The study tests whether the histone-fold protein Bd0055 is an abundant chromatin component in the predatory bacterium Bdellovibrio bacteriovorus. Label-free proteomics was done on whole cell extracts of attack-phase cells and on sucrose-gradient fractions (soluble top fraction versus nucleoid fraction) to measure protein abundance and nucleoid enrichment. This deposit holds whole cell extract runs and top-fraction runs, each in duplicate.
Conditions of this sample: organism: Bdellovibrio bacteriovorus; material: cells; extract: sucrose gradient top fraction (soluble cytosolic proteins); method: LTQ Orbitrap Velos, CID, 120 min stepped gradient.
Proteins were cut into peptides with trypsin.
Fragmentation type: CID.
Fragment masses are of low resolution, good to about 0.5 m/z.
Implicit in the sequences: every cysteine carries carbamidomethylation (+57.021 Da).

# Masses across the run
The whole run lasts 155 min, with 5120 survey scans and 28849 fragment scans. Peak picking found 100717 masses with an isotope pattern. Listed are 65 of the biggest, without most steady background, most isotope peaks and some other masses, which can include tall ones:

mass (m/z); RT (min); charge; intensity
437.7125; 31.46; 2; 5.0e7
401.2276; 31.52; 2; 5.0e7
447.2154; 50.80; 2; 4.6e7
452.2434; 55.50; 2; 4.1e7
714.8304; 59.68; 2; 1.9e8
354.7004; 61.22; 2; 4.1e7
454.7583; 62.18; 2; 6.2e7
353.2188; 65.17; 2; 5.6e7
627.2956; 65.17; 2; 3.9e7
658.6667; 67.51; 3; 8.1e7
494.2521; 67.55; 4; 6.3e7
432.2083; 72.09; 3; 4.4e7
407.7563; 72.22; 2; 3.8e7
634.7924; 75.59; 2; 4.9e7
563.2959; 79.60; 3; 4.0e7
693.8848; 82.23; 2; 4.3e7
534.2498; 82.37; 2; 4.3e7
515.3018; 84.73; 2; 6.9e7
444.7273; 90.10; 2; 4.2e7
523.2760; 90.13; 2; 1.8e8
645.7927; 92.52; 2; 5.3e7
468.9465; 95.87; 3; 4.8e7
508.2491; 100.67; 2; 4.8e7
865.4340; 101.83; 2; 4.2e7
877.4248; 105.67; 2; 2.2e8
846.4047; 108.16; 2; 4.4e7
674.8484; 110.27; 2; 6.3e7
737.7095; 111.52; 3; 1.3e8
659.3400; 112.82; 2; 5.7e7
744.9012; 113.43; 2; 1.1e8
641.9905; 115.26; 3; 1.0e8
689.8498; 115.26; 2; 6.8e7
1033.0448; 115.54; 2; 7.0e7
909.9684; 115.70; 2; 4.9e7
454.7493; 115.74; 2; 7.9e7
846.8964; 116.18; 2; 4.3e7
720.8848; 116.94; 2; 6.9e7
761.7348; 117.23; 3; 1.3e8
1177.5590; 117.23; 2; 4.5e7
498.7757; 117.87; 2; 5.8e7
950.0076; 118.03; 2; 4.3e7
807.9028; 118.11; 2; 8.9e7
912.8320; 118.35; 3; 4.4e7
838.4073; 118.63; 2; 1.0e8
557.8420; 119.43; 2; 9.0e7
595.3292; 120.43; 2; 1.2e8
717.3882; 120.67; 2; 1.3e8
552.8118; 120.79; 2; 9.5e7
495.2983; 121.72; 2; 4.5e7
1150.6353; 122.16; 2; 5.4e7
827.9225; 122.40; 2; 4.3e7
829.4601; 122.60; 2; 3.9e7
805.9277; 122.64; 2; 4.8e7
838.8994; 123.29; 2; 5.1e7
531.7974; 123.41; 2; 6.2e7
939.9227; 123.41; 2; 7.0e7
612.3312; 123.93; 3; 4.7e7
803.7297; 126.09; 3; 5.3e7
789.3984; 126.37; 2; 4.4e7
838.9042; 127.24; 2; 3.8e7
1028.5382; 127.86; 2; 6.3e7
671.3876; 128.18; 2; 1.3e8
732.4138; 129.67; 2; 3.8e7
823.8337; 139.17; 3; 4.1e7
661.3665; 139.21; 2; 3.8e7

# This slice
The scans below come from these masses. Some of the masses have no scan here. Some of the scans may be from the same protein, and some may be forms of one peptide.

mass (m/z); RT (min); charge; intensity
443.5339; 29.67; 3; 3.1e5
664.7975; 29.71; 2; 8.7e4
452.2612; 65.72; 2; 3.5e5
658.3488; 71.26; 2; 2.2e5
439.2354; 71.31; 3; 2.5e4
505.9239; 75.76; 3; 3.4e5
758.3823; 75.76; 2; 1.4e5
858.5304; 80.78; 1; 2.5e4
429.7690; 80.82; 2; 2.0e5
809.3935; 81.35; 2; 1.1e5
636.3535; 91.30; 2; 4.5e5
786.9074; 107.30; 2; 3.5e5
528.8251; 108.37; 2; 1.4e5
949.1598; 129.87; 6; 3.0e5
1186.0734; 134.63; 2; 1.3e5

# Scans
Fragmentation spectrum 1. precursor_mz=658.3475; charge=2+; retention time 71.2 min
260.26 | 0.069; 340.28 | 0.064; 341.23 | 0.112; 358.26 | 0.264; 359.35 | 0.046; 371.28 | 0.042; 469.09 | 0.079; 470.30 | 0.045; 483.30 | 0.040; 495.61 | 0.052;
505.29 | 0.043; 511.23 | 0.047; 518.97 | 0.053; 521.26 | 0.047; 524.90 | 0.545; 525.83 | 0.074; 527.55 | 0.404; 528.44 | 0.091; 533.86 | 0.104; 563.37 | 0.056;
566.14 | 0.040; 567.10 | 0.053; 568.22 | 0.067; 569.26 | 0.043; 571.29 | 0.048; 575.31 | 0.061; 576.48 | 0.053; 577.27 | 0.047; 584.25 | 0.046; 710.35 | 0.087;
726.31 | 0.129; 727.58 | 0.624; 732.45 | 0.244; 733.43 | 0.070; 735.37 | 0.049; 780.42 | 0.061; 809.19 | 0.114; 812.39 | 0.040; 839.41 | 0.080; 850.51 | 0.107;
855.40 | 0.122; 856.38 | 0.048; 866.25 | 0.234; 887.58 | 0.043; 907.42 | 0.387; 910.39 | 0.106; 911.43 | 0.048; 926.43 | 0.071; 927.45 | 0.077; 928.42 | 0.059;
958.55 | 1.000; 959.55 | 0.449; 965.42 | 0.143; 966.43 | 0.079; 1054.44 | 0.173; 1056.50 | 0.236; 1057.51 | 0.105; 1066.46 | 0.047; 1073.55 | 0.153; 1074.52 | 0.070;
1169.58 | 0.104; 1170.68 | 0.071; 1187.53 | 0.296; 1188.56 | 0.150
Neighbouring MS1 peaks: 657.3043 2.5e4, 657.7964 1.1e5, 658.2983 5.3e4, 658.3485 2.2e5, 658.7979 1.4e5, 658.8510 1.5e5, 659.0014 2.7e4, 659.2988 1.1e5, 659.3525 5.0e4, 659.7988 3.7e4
Interpretation: KNDPEPVFEIK
Probability: 99%
Also possible: none close
Fragment ions: y2 (260.26), y6 (732.45), y8 (958.55), y9 (1073.55), y10 (1187.53), b3 (358.26), b5 (584.25), b7 (780.42), b8 (927.45), b9 (1056.50), b10 (1169.58), y3-H2O (371.28), b3-H2O (340.28), b8-NH3 (910.39), b3-NH3 or b6^2 (341.23), b3 iso1 (359.35), y6 iso1 (733.43), b8-NH3 iso1 (911.43), y8 iso1 (959.55), b9 iso1 (1057.51), y9 iso1 (1074.52), b10 iso1 (1170.68), y10 iso1 (1188.56)

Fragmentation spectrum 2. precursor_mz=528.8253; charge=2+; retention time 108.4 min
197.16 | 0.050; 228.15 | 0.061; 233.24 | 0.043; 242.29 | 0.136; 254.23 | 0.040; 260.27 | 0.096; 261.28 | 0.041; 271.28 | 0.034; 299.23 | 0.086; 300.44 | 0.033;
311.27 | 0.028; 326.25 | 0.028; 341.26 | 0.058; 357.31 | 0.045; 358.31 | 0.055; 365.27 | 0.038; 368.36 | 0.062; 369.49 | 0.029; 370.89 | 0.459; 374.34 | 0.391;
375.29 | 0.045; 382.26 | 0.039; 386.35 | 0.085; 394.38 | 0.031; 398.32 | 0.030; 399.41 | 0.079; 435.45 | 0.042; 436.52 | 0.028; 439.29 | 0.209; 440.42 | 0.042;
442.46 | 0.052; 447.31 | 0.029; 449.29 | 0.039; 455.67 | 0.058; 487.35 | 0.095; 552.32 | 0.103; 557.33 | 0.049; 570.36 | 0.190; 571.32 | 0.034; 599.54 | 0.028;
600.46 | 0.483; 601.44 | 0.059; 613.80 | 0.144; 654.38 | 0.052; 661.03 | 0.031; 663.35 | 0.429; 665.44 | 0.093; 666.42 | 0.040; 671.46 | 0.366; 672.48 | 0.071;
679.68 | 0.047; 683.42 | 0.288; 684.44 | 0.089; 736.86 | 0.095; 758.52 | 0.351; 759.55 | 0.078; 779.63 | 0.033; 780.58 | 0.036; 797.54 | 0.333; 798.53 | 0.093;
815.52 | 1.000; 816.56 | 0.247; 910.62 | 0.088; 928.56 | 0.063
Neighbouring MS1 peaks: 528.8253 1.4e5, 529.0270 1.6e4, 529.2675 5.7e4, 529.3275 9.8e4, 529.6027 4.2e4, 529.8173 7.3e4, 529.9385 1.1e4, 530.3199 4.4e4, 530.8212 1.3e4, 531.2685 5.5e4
Interpretation: GAIGSALLNLK
Probability: 99%
Also possible: none close
Fragment ions: y2 (260.27), y3 (374.34), y4 (487.35), y5 (600.46), y6 (671.46), y7 (758.52), y8 (815.52), y9 (928.56), b3 (242.29), b4 (299.23), b5 (386.35), b7 (570.36), b8 (683.42), b9 (797.54), b10 (910.62), y3-NH3 (357.31), y7-H2O^2 (370.89), b6-H2O (439.29), b7-H2O (552.32), b8-H2O (665.44), a4 (271.28), y3 iso1 (375.29), b6-H2O iso1 (440.42), b7 iso1 (571.32), y5 iso1 (601.44), b8-H2O iso1 (666.42), y6 iso1 (672.48), b8 iso1 (684.44), y7 iso1 (759.55), y8 iso1 (816.56)

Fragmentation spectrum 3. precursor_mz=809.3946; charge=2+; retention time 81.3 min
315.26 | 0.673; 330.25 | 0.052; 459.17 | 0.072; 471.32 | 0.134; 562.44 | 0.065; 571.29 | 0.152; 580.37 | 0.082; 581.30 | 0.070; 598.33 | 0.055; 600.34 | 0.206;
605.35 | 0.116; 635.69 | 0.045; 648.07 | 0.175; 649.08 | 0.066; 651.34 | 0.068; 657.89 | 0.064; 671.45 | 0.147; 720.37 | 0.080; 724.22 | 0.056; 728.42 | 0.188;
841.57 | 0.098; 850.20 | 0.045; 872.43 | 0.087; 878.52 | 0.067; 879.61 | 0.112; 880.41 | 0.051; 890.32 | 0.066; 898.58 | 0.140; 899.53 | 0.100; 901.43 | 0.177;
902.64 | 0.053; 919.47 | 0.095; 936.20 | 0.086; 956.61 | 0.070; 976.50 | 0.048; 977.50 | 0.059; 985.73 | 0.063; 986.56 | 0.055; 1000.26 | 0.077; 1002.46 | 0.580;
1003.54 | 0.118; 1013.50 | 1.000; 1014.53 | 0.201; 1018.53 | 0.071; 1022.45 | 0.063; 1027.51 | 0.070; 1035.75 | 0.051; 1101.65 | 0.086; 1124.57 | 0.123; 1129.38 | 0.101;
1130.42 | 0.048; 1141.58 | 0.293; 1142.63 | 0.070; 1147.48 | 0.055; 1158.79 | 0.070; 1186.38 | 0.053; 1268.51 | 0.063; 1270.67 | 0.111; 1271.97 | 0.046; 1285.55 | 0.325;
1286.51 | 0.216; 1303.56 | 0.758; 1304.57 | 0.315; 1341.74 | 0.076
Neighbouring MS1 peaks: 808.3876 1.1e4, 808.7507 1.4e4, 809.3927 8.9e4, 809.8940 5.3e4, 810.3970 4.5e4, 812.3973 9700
Interpretation: MTLNGVTYSATGSTSK
Probability: 90%
Also possible: none close
Fragment ions: y6 (580.37), y7 (651.34), y9 (901.43), y10 (1002.46), y11 (1101.65), y8-H2O (720.37), y12-NH3 (1141.58), b6-H2O (598.33), y10 iso1 (1003.54), y12-NH3 iso1 (1142.63)

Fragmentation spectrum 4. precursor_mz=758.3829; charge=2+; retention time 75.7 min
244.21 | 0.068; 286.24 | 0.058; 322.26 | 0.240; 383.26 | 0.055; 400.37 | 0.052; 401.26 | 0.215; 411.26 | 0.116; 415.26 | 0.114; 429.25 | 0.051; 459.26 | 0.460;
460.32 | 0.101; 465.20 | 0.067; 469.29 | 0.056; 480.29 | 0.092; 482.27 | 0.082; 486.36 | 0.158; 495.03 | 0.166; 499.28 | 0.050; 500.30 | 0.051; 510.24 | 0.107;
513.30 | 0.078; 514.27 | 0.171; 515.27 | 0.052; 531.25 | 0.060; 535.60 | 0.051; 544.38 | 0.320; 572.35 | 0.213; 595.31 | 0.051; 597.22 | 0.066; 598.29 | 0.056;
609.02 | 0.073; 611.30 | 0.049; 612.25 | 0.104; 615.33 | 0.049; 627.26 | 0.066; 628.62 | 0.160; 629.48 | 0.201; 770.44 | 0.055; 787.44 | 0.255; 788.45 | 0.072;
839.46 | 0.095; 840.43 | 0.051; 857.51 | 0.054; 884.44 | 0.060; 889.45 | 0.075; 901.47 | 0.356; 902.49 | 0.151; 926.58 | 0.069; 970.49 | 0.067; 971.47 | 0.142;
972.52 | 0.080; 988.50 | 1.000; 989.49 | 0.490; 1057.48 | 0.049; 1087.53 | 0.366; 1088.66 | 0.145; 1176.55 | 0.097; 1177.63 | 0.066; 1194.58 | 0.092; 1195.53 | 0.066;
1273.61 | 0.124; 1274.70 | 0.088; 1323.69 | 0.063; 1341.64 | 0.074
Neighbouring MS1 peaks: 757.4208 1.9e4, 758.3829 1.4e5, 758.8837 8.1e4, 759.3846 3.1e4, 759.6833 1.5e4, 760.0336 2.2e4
Interpretation: EIGEVSNQSLHFR
Probability: 99%
Also possible: none close
Fragment ions: y2 (322.26), y3 (459.26), y4 (572.35), y6 (787.44), y7 (901.47), y8 (988.50), y8^2 (495.03), y9 (1087.53), y9^2 (544.38), y10^2 (609.02), y11 (1273.61), b4 (429.25), b6 (615.33), b8 (857.51), b10 (1057.48), b11 (1194.58), b12 (1341.64), y6-NH3 (770.44), y7-NH3 (884.44), y8-H2O (970.49), y8-NH3 (971.47), b4-H2O (411.26), b5-H2O (510.24), b6-H2O (597.22), b8-H2O (839.46), b9-H2O (926.58), b11-H2O (1176.55), b12-H2O (1323.69), a4 (401.26), a5 (500.30), y3 iso1 (460.32), y6 iso1 (788.45), y7 iso1 (902.49), y8-NH3 iso1 (972.52), y8 iso1 (989.49), y9 iso1 (1088.66), b11 iso1 (1195.53), y11 iso1 (1274.70)

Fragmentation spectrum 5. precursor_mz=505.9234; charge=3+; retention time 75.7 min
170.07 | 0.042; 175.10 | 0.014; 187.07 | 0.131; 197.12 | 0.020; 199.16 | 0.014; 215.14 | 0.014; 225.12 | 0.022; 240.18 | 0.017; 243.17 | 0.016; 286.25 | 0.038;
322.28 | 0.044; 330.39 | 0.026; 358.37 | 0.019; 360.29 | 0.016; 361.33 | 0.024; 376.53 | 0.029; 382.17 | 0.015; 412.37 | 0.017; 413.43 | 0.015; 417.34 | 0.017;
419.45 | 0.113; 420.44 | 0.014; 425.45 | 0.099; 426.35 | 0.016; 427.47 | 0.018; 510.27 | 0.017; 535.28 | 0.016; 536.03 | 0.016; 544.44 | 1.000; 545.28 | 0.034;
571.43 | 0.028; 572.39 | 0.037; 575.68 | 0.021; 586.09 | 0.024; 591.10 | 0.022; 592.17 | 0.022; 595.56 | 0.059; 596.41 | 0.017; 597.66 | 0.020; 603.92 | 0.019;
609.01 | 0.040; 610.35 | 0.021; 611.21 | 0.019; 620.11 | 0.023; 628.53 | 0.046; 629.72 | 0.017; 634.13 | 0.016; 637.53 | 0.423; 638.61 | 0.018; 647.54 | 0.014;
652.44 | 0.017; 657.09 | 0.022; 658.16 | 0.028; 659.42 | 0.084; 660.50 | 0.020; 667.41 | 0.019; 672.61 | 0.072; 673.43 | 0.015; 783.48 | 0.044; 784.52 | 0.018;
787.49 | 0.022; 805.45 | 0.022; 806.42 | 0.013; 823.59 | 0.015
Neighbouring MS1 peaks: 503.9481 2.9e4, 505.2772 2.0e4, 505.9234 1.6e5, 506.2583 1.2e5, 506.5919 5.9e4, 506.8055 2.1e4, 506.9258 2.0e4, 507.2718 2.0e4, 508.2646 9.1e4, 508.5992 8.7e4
The same neutral mass as scan 4, at another charge and at about the same time. The peaks in common include scan 4's y2, y4, y6, y9^2 and y10^2.
Interpretation: EIGEVSNQSLHFR
Probability: 99%
Also possible: none close
Fragment ions: y2 (322.28), y4 (572.39), y5 (659.42), y6 (787.49), y9^2 (544.44), y10^2 (609.01), y11^2 (637.53), y11^3 (425.45), y11-H2O^3 (419.45), b2-H2O (225.12), y5 iso1 (660.50)

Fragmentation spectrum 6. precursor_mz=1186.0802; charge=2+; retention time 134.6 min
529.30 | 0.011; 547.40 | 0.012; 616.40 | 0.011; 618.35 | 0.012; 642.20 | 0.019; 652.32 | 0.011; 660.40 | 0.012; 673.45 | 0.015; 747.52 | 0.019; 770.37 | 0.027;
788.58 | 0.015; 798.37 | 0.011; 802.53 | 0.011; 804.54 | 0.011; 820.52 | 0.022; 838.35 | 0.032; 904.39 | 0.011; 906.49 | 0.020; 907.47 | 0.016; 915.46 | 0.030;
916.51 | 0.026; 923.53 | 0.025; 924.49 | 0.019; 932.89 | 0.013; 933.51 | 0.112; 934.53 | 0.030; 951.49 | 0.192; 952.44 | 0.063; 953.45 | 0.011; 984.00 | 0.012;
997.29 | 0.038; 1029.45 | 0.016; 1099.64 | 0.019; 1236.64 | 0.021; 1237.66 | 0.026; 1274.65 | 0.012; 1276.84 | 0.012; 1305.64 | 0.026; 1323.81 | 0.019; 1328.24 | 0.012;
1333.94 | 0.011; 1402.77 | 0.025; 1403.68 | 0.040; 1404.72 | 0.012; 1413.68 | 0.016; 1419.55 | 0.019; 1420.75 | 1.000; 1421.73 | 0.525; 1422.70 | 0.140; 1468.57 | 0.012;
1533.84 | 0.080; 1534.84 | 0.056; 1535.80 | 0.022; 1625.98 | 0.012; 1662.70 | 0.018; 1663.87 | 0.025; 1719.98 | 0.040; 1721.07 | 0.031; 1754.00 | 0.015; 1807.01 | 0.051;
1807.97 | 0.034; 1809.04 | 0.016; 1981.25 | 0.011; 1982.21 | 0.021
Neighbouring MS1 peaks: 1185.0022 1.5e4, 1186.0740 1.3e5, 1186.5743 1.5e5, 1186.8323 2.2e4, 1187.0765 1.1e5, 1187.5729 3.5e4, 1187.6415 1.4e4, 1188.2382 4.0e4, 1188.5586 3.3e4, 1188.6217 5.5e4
Interpretation: AGYSWSGEIPSGLDGFELLNMK
Probability: 90%
Also possible: none close
Fragment ions: y11 (1236.64), y13 (1420.75), y14 (1533.84), y16 (1719.98), y17 (1807.01), y18^2 (997.29), b8 (838.35), b8-H2O (820.52), a9 (923.53), y8-H2O or b9-H2O (933.51), b9 or y8 (951.49), y13 iso1 (1421.73), y14 iso1 (1534.84), y16 iso1 (1721.07), y17 iso1 (1807.97)

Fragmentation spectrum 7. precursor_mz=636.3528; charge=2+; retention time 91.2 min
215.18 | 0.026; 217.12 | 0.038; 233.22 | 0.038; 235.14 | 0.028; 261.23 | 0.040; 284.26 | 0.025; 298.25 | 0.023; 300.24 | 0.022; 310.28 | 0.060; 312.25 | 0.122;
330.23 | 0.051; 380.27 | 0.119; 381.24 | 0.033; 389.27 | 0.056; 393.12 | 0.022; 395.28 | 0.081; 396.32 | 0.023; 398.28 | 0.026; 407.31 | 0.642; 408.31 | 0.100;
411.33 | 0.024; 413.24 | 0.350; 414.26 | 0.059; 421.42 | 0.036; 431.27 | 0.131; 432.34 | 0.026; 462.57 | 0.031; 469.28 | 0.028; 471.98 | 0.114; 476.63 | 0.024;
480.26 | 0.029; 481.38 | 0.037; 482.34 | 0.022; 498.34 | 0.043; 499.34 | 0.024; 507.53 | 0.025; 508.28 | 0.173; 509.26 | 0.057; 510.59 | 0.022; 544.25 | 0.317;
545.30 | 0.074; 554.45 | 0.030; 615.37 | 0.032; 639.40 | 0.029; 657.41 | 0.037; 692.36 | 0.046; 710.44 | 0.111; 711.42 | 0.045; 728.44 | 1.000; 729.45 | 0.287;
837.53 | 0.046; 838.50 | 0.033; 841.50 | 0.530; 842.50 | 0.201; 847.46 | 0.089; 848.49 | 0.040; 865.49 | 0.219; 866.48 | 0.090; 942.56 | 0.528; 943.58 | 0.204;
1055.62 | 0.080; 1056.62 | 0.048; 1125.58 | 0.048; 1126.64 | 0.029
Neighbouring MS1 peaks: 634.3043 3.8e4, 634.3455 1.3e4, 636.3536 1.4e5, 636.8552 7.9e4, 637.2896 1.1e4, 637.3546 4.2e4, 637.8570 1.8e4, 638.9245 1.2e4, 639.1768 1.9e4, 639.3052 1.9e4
Interpretation: DTLTILAHPYK
Probability: 99%
Also possible: none close
Fragment ions: y2 (310.28), y3 (407.31), y5 (615.37), y6 (728.44), y7 (841.50), y7^2 (421.42), y8 (942.56), y8^2 (471.98), y9 (1055.62), b2 (217.12), b3 (330.23), b4 (431.27), b6 (657.41), b8 (865.49), b10 (1125.58), y3-H2O (389.27), b3-H2O (312.25), b4-H2O (413.24), b6-H2O (639.40), b7-H2O (710.44), b8-H2O (847.46), a8 (837.53), y4 or b5 (544.25), y3 iso1 (408.31), b4-H2O iso1 (414.26), b4 iso1 (432.34), y6 iso1 (729.45), y7 iso1 (842.50), b8-H2O iso1 (848.49), b8 iso1 (866.48), y8 iso1 (943.58), y9 iso1 (1056.62), b10 iso1 (1126.64)

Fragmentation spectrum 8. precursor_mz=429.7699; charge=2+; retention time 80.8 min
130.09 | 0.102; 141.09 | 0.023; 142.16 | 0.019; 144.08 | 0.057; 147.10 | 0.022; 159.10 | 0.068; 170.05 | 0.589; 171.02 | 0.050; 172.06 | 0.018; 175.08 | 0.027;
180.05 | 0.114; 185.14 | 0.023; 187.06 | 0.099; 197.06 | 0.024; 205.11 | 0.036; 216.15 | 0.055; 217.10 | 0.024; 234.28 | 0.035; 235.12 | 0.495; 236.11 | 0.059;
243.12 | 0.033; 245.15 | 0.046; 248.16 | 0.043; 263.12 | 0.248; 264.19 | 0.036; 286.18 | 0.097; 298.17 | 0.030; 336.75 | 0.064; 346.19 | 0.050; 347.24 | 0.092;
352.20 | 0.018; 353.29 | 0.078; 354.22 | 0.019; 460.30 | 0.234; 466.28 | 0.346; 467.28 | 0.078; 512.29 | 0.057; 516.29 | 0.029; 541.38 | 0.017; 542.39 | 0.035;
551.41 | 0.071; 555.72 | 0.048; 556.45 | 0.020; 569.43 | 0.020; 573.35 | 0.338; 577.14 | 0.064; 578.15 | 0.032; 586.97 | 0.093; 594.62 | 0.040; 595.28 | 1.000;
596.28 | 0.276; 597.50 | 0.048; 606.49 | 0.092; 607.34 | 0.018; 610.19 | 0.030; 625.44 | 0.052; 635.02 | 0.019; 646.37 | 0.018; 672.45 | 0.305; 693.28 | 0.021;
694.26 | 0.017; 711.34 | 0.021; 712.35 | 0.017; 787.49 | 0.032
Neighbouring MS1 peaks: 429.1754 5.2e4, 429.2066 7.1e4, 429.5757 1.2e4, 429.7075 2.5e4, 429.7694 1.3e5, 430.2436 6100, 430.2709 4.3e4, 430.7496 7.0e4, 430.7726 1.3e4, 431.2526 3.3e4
Interpretation: ADVLILSK
Probability: 99%
Also possible: none close
Fragment ions: y1 (147.10), y2 (234.28), y3 (347.24), y4 (460.30), y5 (573.35), y6 (672.45), y6^2 (336.75), y7 (787.49), b2 (187.06), b3 (286.18), b5 (512.29), b6 (625.44), y1-NH3 (130.09), y2-H2O (216.15), y5-NH3 (556.45), a2 (159.10)

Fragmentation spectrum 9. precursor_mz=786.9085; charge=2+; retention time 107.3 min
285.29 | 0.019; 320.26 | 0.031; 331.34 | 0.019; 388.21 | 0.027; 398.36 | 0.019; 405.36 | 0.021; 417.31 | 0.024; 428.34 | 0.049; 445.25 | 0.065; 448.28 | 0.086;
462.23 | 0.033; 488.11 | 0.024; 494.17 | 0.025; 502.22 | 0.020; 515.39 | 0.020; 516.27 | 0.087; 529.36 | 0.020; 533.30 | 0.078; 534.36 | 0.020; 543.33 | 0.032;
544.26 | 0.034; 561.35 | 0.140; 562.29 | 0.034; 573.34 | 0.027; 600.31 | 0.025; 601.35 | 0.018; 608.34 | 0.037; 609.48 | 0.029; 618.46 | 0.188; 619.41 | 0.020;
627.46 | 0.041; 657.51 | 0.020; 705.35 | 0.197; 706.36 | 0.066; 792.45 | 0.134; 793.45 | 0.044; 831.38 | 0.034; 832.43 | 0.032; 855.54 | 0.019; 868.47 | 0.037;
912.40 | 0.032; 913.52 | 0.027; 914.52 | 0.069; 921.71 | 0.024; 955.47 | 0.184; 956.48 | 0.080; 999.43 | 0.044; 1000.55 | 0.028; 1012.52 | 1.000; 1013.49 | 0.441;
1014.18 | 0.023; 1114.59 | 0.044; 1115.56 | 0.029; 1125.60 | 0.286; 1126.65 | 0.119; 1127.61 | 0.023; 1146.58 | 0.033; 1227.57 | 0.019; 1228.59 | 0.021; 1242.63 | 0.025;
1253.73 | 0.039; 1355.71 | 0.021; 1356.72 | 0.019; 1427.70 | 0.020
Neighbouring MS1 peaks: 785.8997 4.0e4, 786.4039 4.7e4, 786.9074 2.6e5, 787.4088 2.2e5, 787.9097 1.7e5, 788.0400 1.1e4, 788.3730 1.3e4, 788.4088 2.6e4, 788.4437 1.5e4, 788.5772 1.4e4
Interpretation: YGVQIGYSPNYLAK
Probability: 99%
Also possible: none close
Fragment ions: y3 (331.34), y4 (494.17), y5 (608.34), y6 (705.35), y7 (792.45), y8 (955.47), y9 (1012.52), y10 (1125.60), y11 (1253.73), y11^2 (627.46), b3 (320.26), b4 (448.28), b5 (561.35), b8 (868.47), b11 (1242.63), b12 (1355.71), b5-H2O (543.33), b5-NH3 (544.26), b6-H2O (600.31), a5 (533.30), b6 or y11-H2O^2 (618.46), b5 iso1 (562.29), y6 iso1 (706.36), y7 iso1 (793.45), y8 iso1 (956.48), y9 iso1 (1013.49), y10 iso1 (1126.65), b12 iso1 (1356.72)

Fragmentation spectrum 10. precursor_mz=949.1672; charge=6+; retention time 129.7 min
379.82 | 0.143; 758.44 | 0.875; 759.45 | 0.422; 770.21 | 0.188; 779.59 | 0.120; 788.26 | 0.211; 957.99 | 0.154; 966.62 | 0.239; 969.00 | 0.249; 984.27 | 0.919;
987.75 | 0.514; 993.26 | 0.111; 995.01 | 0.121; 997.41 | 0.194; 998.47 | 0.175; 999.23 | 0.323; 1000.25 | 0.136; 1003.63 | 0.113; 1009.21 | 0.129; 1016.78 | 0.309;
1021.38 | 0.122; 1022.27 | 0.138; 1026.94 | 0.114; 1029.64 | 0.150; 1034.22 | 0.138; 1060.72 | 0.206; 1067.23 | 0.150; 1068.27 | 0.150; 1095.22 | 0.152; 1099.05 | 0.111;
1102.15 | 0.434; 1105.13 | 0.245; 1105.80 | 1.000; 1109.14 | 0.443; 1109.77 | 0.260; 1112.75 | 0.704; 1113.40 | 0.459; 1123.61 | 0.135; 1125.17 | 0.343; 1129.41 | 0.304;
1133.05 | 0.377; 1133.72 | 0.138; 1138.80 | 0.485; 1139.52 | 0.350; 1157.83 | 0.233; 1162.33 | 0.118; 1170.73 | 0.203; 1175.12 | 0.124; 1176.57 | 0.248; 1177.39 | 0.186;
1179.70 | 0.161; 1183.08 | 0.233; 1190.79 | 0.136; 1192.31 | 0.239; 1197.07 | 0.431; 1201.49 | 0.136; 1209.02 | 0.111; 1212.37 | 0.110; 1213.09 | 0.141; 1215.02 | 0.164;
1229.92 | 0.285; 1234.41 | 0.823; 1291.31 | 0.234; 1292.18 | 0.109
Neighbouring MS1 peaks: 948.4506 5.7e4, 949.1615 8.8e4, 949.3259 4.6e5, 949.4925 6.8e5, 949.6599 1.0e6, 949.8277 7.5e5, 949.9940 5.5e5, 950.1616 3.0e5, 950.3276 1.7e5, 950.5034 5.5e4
Interpretation: unassigned

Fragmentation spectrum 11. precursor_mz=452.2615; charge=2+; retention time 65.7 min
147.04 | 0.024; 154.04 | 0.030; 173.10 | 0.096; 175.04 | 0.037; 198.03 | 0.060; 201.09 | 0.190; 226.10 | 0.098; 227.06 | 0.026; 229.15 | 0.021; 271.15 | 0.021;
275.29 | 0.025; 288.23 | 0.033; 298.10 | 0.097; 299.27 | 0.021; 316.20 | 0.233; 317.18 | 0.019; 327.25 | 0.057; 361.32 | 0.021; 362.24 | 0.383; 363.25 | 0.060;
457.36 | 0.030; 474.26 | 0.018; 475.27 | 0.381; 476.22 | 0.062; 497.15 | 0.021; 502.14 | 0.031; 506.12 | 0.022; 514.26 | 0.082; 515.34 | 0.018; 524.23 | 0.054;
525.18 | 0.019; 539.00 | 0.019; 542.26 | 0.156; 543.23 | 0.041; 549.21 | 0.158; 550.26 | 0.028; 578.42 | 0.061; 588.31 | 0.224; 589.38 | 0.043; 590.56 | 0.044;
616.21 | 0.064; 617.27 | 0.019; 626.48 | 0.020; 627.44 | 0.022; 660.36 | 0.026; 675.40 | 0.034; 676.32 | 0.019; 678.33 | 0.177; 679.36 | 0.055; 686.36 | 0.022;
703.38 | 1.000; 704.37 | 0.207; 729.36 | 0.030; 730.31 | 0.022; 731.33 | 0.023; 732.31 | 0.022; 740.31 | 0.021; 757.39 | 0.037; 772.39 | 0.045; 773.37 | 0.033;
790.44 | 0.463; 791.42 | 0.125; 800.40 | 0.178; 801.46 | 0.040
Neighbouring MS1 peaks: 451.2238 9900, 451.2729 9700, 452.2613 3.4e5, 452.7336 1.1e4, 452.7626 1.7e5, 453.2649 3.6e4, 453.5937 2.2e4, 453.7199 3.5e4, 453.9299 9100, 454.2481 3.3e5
Interpretation: LSDLLSQK
Probability: 99%
Also possible: none close
Fragment ions: y1 (147.04), y2 (275.29), y3 (362.24), y4 (475.27), y5 (588.31), y6 (703.38), y7 (790.44), b2 (201.09), b3 (316.20), b5 (542.26), b7 (757.39), y4-H2O (457.36), y6-NH3 (686.36), y7-H2O (772.39), b3-H2O (298.10), b5-H2O (524.23), b7-NH3 (740.31), a2 (173.10), a3 (288.23), a7 (729.36), y3 iso1 (363.25), y4 iso1 (476.22), b5-H2O iso1 (525.18), b5 iso1 (543.23), y5 iso1 (589.38), y6 iso1 (704.37), y7 iso1 (791.42)

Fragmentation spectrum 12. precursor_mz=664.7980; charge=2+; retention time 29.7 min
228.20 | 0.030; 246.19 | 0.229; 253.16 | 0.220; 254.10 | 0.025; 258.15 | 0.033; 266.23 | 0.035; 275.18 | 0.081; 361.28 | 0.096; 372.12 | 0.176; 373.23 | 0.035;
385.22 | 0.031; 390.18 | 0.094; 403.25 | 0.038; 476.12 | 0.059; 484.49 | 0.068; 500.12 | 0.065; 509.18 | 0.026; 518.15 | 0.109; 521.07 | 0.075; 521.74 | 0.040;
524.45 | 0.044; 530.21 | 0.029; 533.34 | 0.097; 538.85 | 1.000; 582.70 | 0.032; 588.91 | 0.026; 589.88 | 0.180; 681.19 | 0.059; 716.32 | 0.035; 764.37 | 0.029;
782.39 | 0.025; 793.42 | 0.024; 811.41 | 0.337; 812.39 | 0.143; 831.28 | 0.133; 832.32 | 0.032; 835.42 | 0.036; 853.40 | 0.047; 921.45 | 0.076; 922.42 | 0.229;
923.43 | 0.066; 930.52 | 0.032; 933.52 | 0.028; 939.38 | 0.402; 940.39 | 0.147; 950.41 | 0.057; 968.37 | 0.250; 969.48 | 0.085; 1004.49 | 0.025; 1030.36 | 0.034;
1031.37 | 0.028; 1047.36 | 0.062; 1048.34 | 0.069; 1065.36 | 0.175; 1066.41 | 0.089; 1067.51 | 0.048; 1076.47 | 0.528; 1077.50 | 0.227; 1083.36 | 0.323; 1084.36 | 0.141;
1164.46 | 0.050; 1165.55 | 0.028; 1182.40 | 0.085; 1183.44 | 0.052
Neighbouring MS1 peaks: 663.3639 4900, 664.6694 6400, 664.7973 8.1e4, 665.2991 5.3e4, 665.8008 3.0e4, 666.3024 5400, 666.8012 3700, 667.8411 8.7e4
Interpretation: DHHQYTADDVK
Probability: 99%
Also possible: none close
Fragment ions: y2 (246.19), y3 (361.28), y4 (476.12), y7 (811.41), y8 (939.38), y9 (1076.47), y9^2 (538.85), b2 (253.16), b3 (390.18), b4 (518.15), b5 (681.19), b6 (782.39), b7 (853.40), b8 (968.37), b9 (1083.36), b10 (1182.40), y2-H2O (228.20), y7-H2O (793.42), y8-H2O (921.45), y8-NH3 (922.42), b3-H2O (372.12), b4-H2O (500.12), b6-H2O (764.37), b7-H2O (835.42), b8-H2O (950.41), b9-H2O (1065.36), b10-H2O (1164.46), b3-H2O iso1 (373.23), y7 iso1 (812.39), y8-NH3 iso1 (923.43), y8 iso1 (940.39), b8 iso1 (969.48), y9 iso1 (1077.50), b9 iso1 (1084.36), b10 iso1 (1183.44)

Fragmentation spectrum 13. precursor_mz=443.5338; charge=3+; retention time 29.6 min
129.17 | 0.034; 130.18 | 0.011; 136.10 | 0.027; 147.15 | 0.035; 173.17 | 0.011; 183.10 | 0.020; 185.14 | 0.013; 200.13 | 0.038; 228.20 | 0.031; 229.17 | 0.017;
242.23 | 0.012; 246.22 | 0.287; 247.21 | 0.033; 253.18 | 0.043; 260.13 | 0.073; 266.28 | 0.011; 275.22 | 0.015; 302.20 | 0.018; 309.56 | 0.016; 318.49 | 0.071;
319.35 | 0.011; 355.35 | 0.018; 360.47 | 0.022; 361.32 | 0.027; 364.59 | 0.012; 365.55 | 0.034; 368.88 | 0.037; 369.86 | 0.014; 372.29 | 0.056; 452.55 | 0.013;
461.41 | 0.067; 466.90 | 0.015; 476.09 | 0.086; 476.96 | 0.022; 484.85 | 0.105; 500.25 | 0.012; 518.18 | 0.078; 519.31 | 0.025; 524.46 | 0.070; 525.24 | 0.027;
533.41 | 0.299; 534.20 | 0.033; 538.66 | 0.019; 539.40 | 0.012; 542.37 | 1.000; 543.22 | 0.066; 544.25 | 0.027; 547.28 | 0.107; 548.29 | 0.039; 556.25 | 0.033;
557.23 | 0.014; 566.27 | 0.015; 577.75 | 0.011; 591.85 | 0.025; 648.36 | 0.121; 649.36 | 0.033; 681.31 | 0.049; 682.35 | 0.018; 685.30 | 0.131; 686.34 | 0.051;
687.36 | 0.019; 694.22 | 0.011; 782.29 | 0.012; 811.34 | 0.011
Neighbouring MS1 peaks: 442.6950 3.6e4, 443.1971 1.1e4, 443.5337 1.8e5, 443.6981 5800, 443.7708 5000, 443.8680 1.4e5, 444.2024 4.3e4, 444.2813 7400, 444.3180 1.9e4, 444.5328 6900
Same neutral mass as scan 12, in a different charge state and at about the same time. The peaks in common include scan 12's b2, b4, b5, y2 and y3.
Interpretation: DHHQYTADDVK
Probability: 99%
Also possible: none close
Fragment ions: y1 (147.15), y2 (246.22), y3 (361.32), y5 (547.28), y6 (648.36), b2 (253.18), b4 (518.18), b5 (681.31), b8^2 (484.85), b9^2 (542.37), b10^2 (591.85), y1-H2O (129.17), y2-H2O (228.20), b9-H2O^2 (533.41), imm. Y (136.10), b4 iso1 (519.31), y5 iso1 (548.29), y6 iso1 (649.36), b5 iso1 (682.35)

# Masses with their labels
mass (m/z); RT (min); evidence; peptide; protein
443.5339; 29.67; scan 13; DHHQYTADDVK; lpxK
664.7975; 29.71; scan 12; DHHQYTADDVK; lpxK
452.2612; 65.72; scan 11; LSDLLSQK; Uncharacterized protein (Q6MGT9)
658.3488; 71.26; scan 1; KNDPEPVFEIK; Uncharacterized protein (Q6MGT9)
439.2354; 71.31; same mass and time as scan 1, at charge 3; KNDPEPVFEIK; Uncharacterized protein (Q6MGT9)
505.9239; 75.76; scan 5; EIGEVSNQSLHFR; lpxK
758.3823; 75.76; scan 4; EIGEVSNQSLHFR; lpxK
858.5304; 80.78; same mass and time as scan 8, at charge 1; ADVLILSK; lpxK
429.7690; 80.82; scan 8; ADVLILSK; lpxK
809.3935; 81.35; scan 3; MTLNGVTYSATGSTSK; Outer membrane protein beta-barrel domain-containing protein (Q6MIT7)
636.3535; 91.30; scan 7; DTLTILAHPYK; Uncharacterized protein (Q6MGT9)
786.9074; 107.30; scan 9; YGVQIGYSPNYLAK; Outer membrane protein beta-barrel domain-containing protein (Q6MIT7)
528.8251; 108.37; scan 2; GAIGSALLNLK; Outer membrane protein beta-barrel domain-containing protein (Q6MIT7)
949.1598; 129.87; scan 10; unknown; -
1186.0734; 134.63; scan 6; AGYSWSGEIPSGLDGFELLNMK; Uncharacterized protein (Q6MGT9)

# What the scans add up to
- Scans 1, 6, 7 and 11: 4 peptides of Uncharacterized protein (Bd3832, Q6MGT9). These scans cover residues 134-141, 147-179 and 357-367 of its 403 residues.
- Scans 2, 3 and 9: 3 peptides of Outer membrane protein beta-barrel domain-containing protein (Bd3061, Q6MIT7). These scans cover residues 23-36, 91-106 and 190-200 of its 203 residues.
- Scans 4, 5, 8, 12 and 13: 3 peptides of Tetraacyldisaccharide 4'-kinase (lpxK, Q6MMX4). These scans cover residues 181-188 and 257-280 of its 339 residues.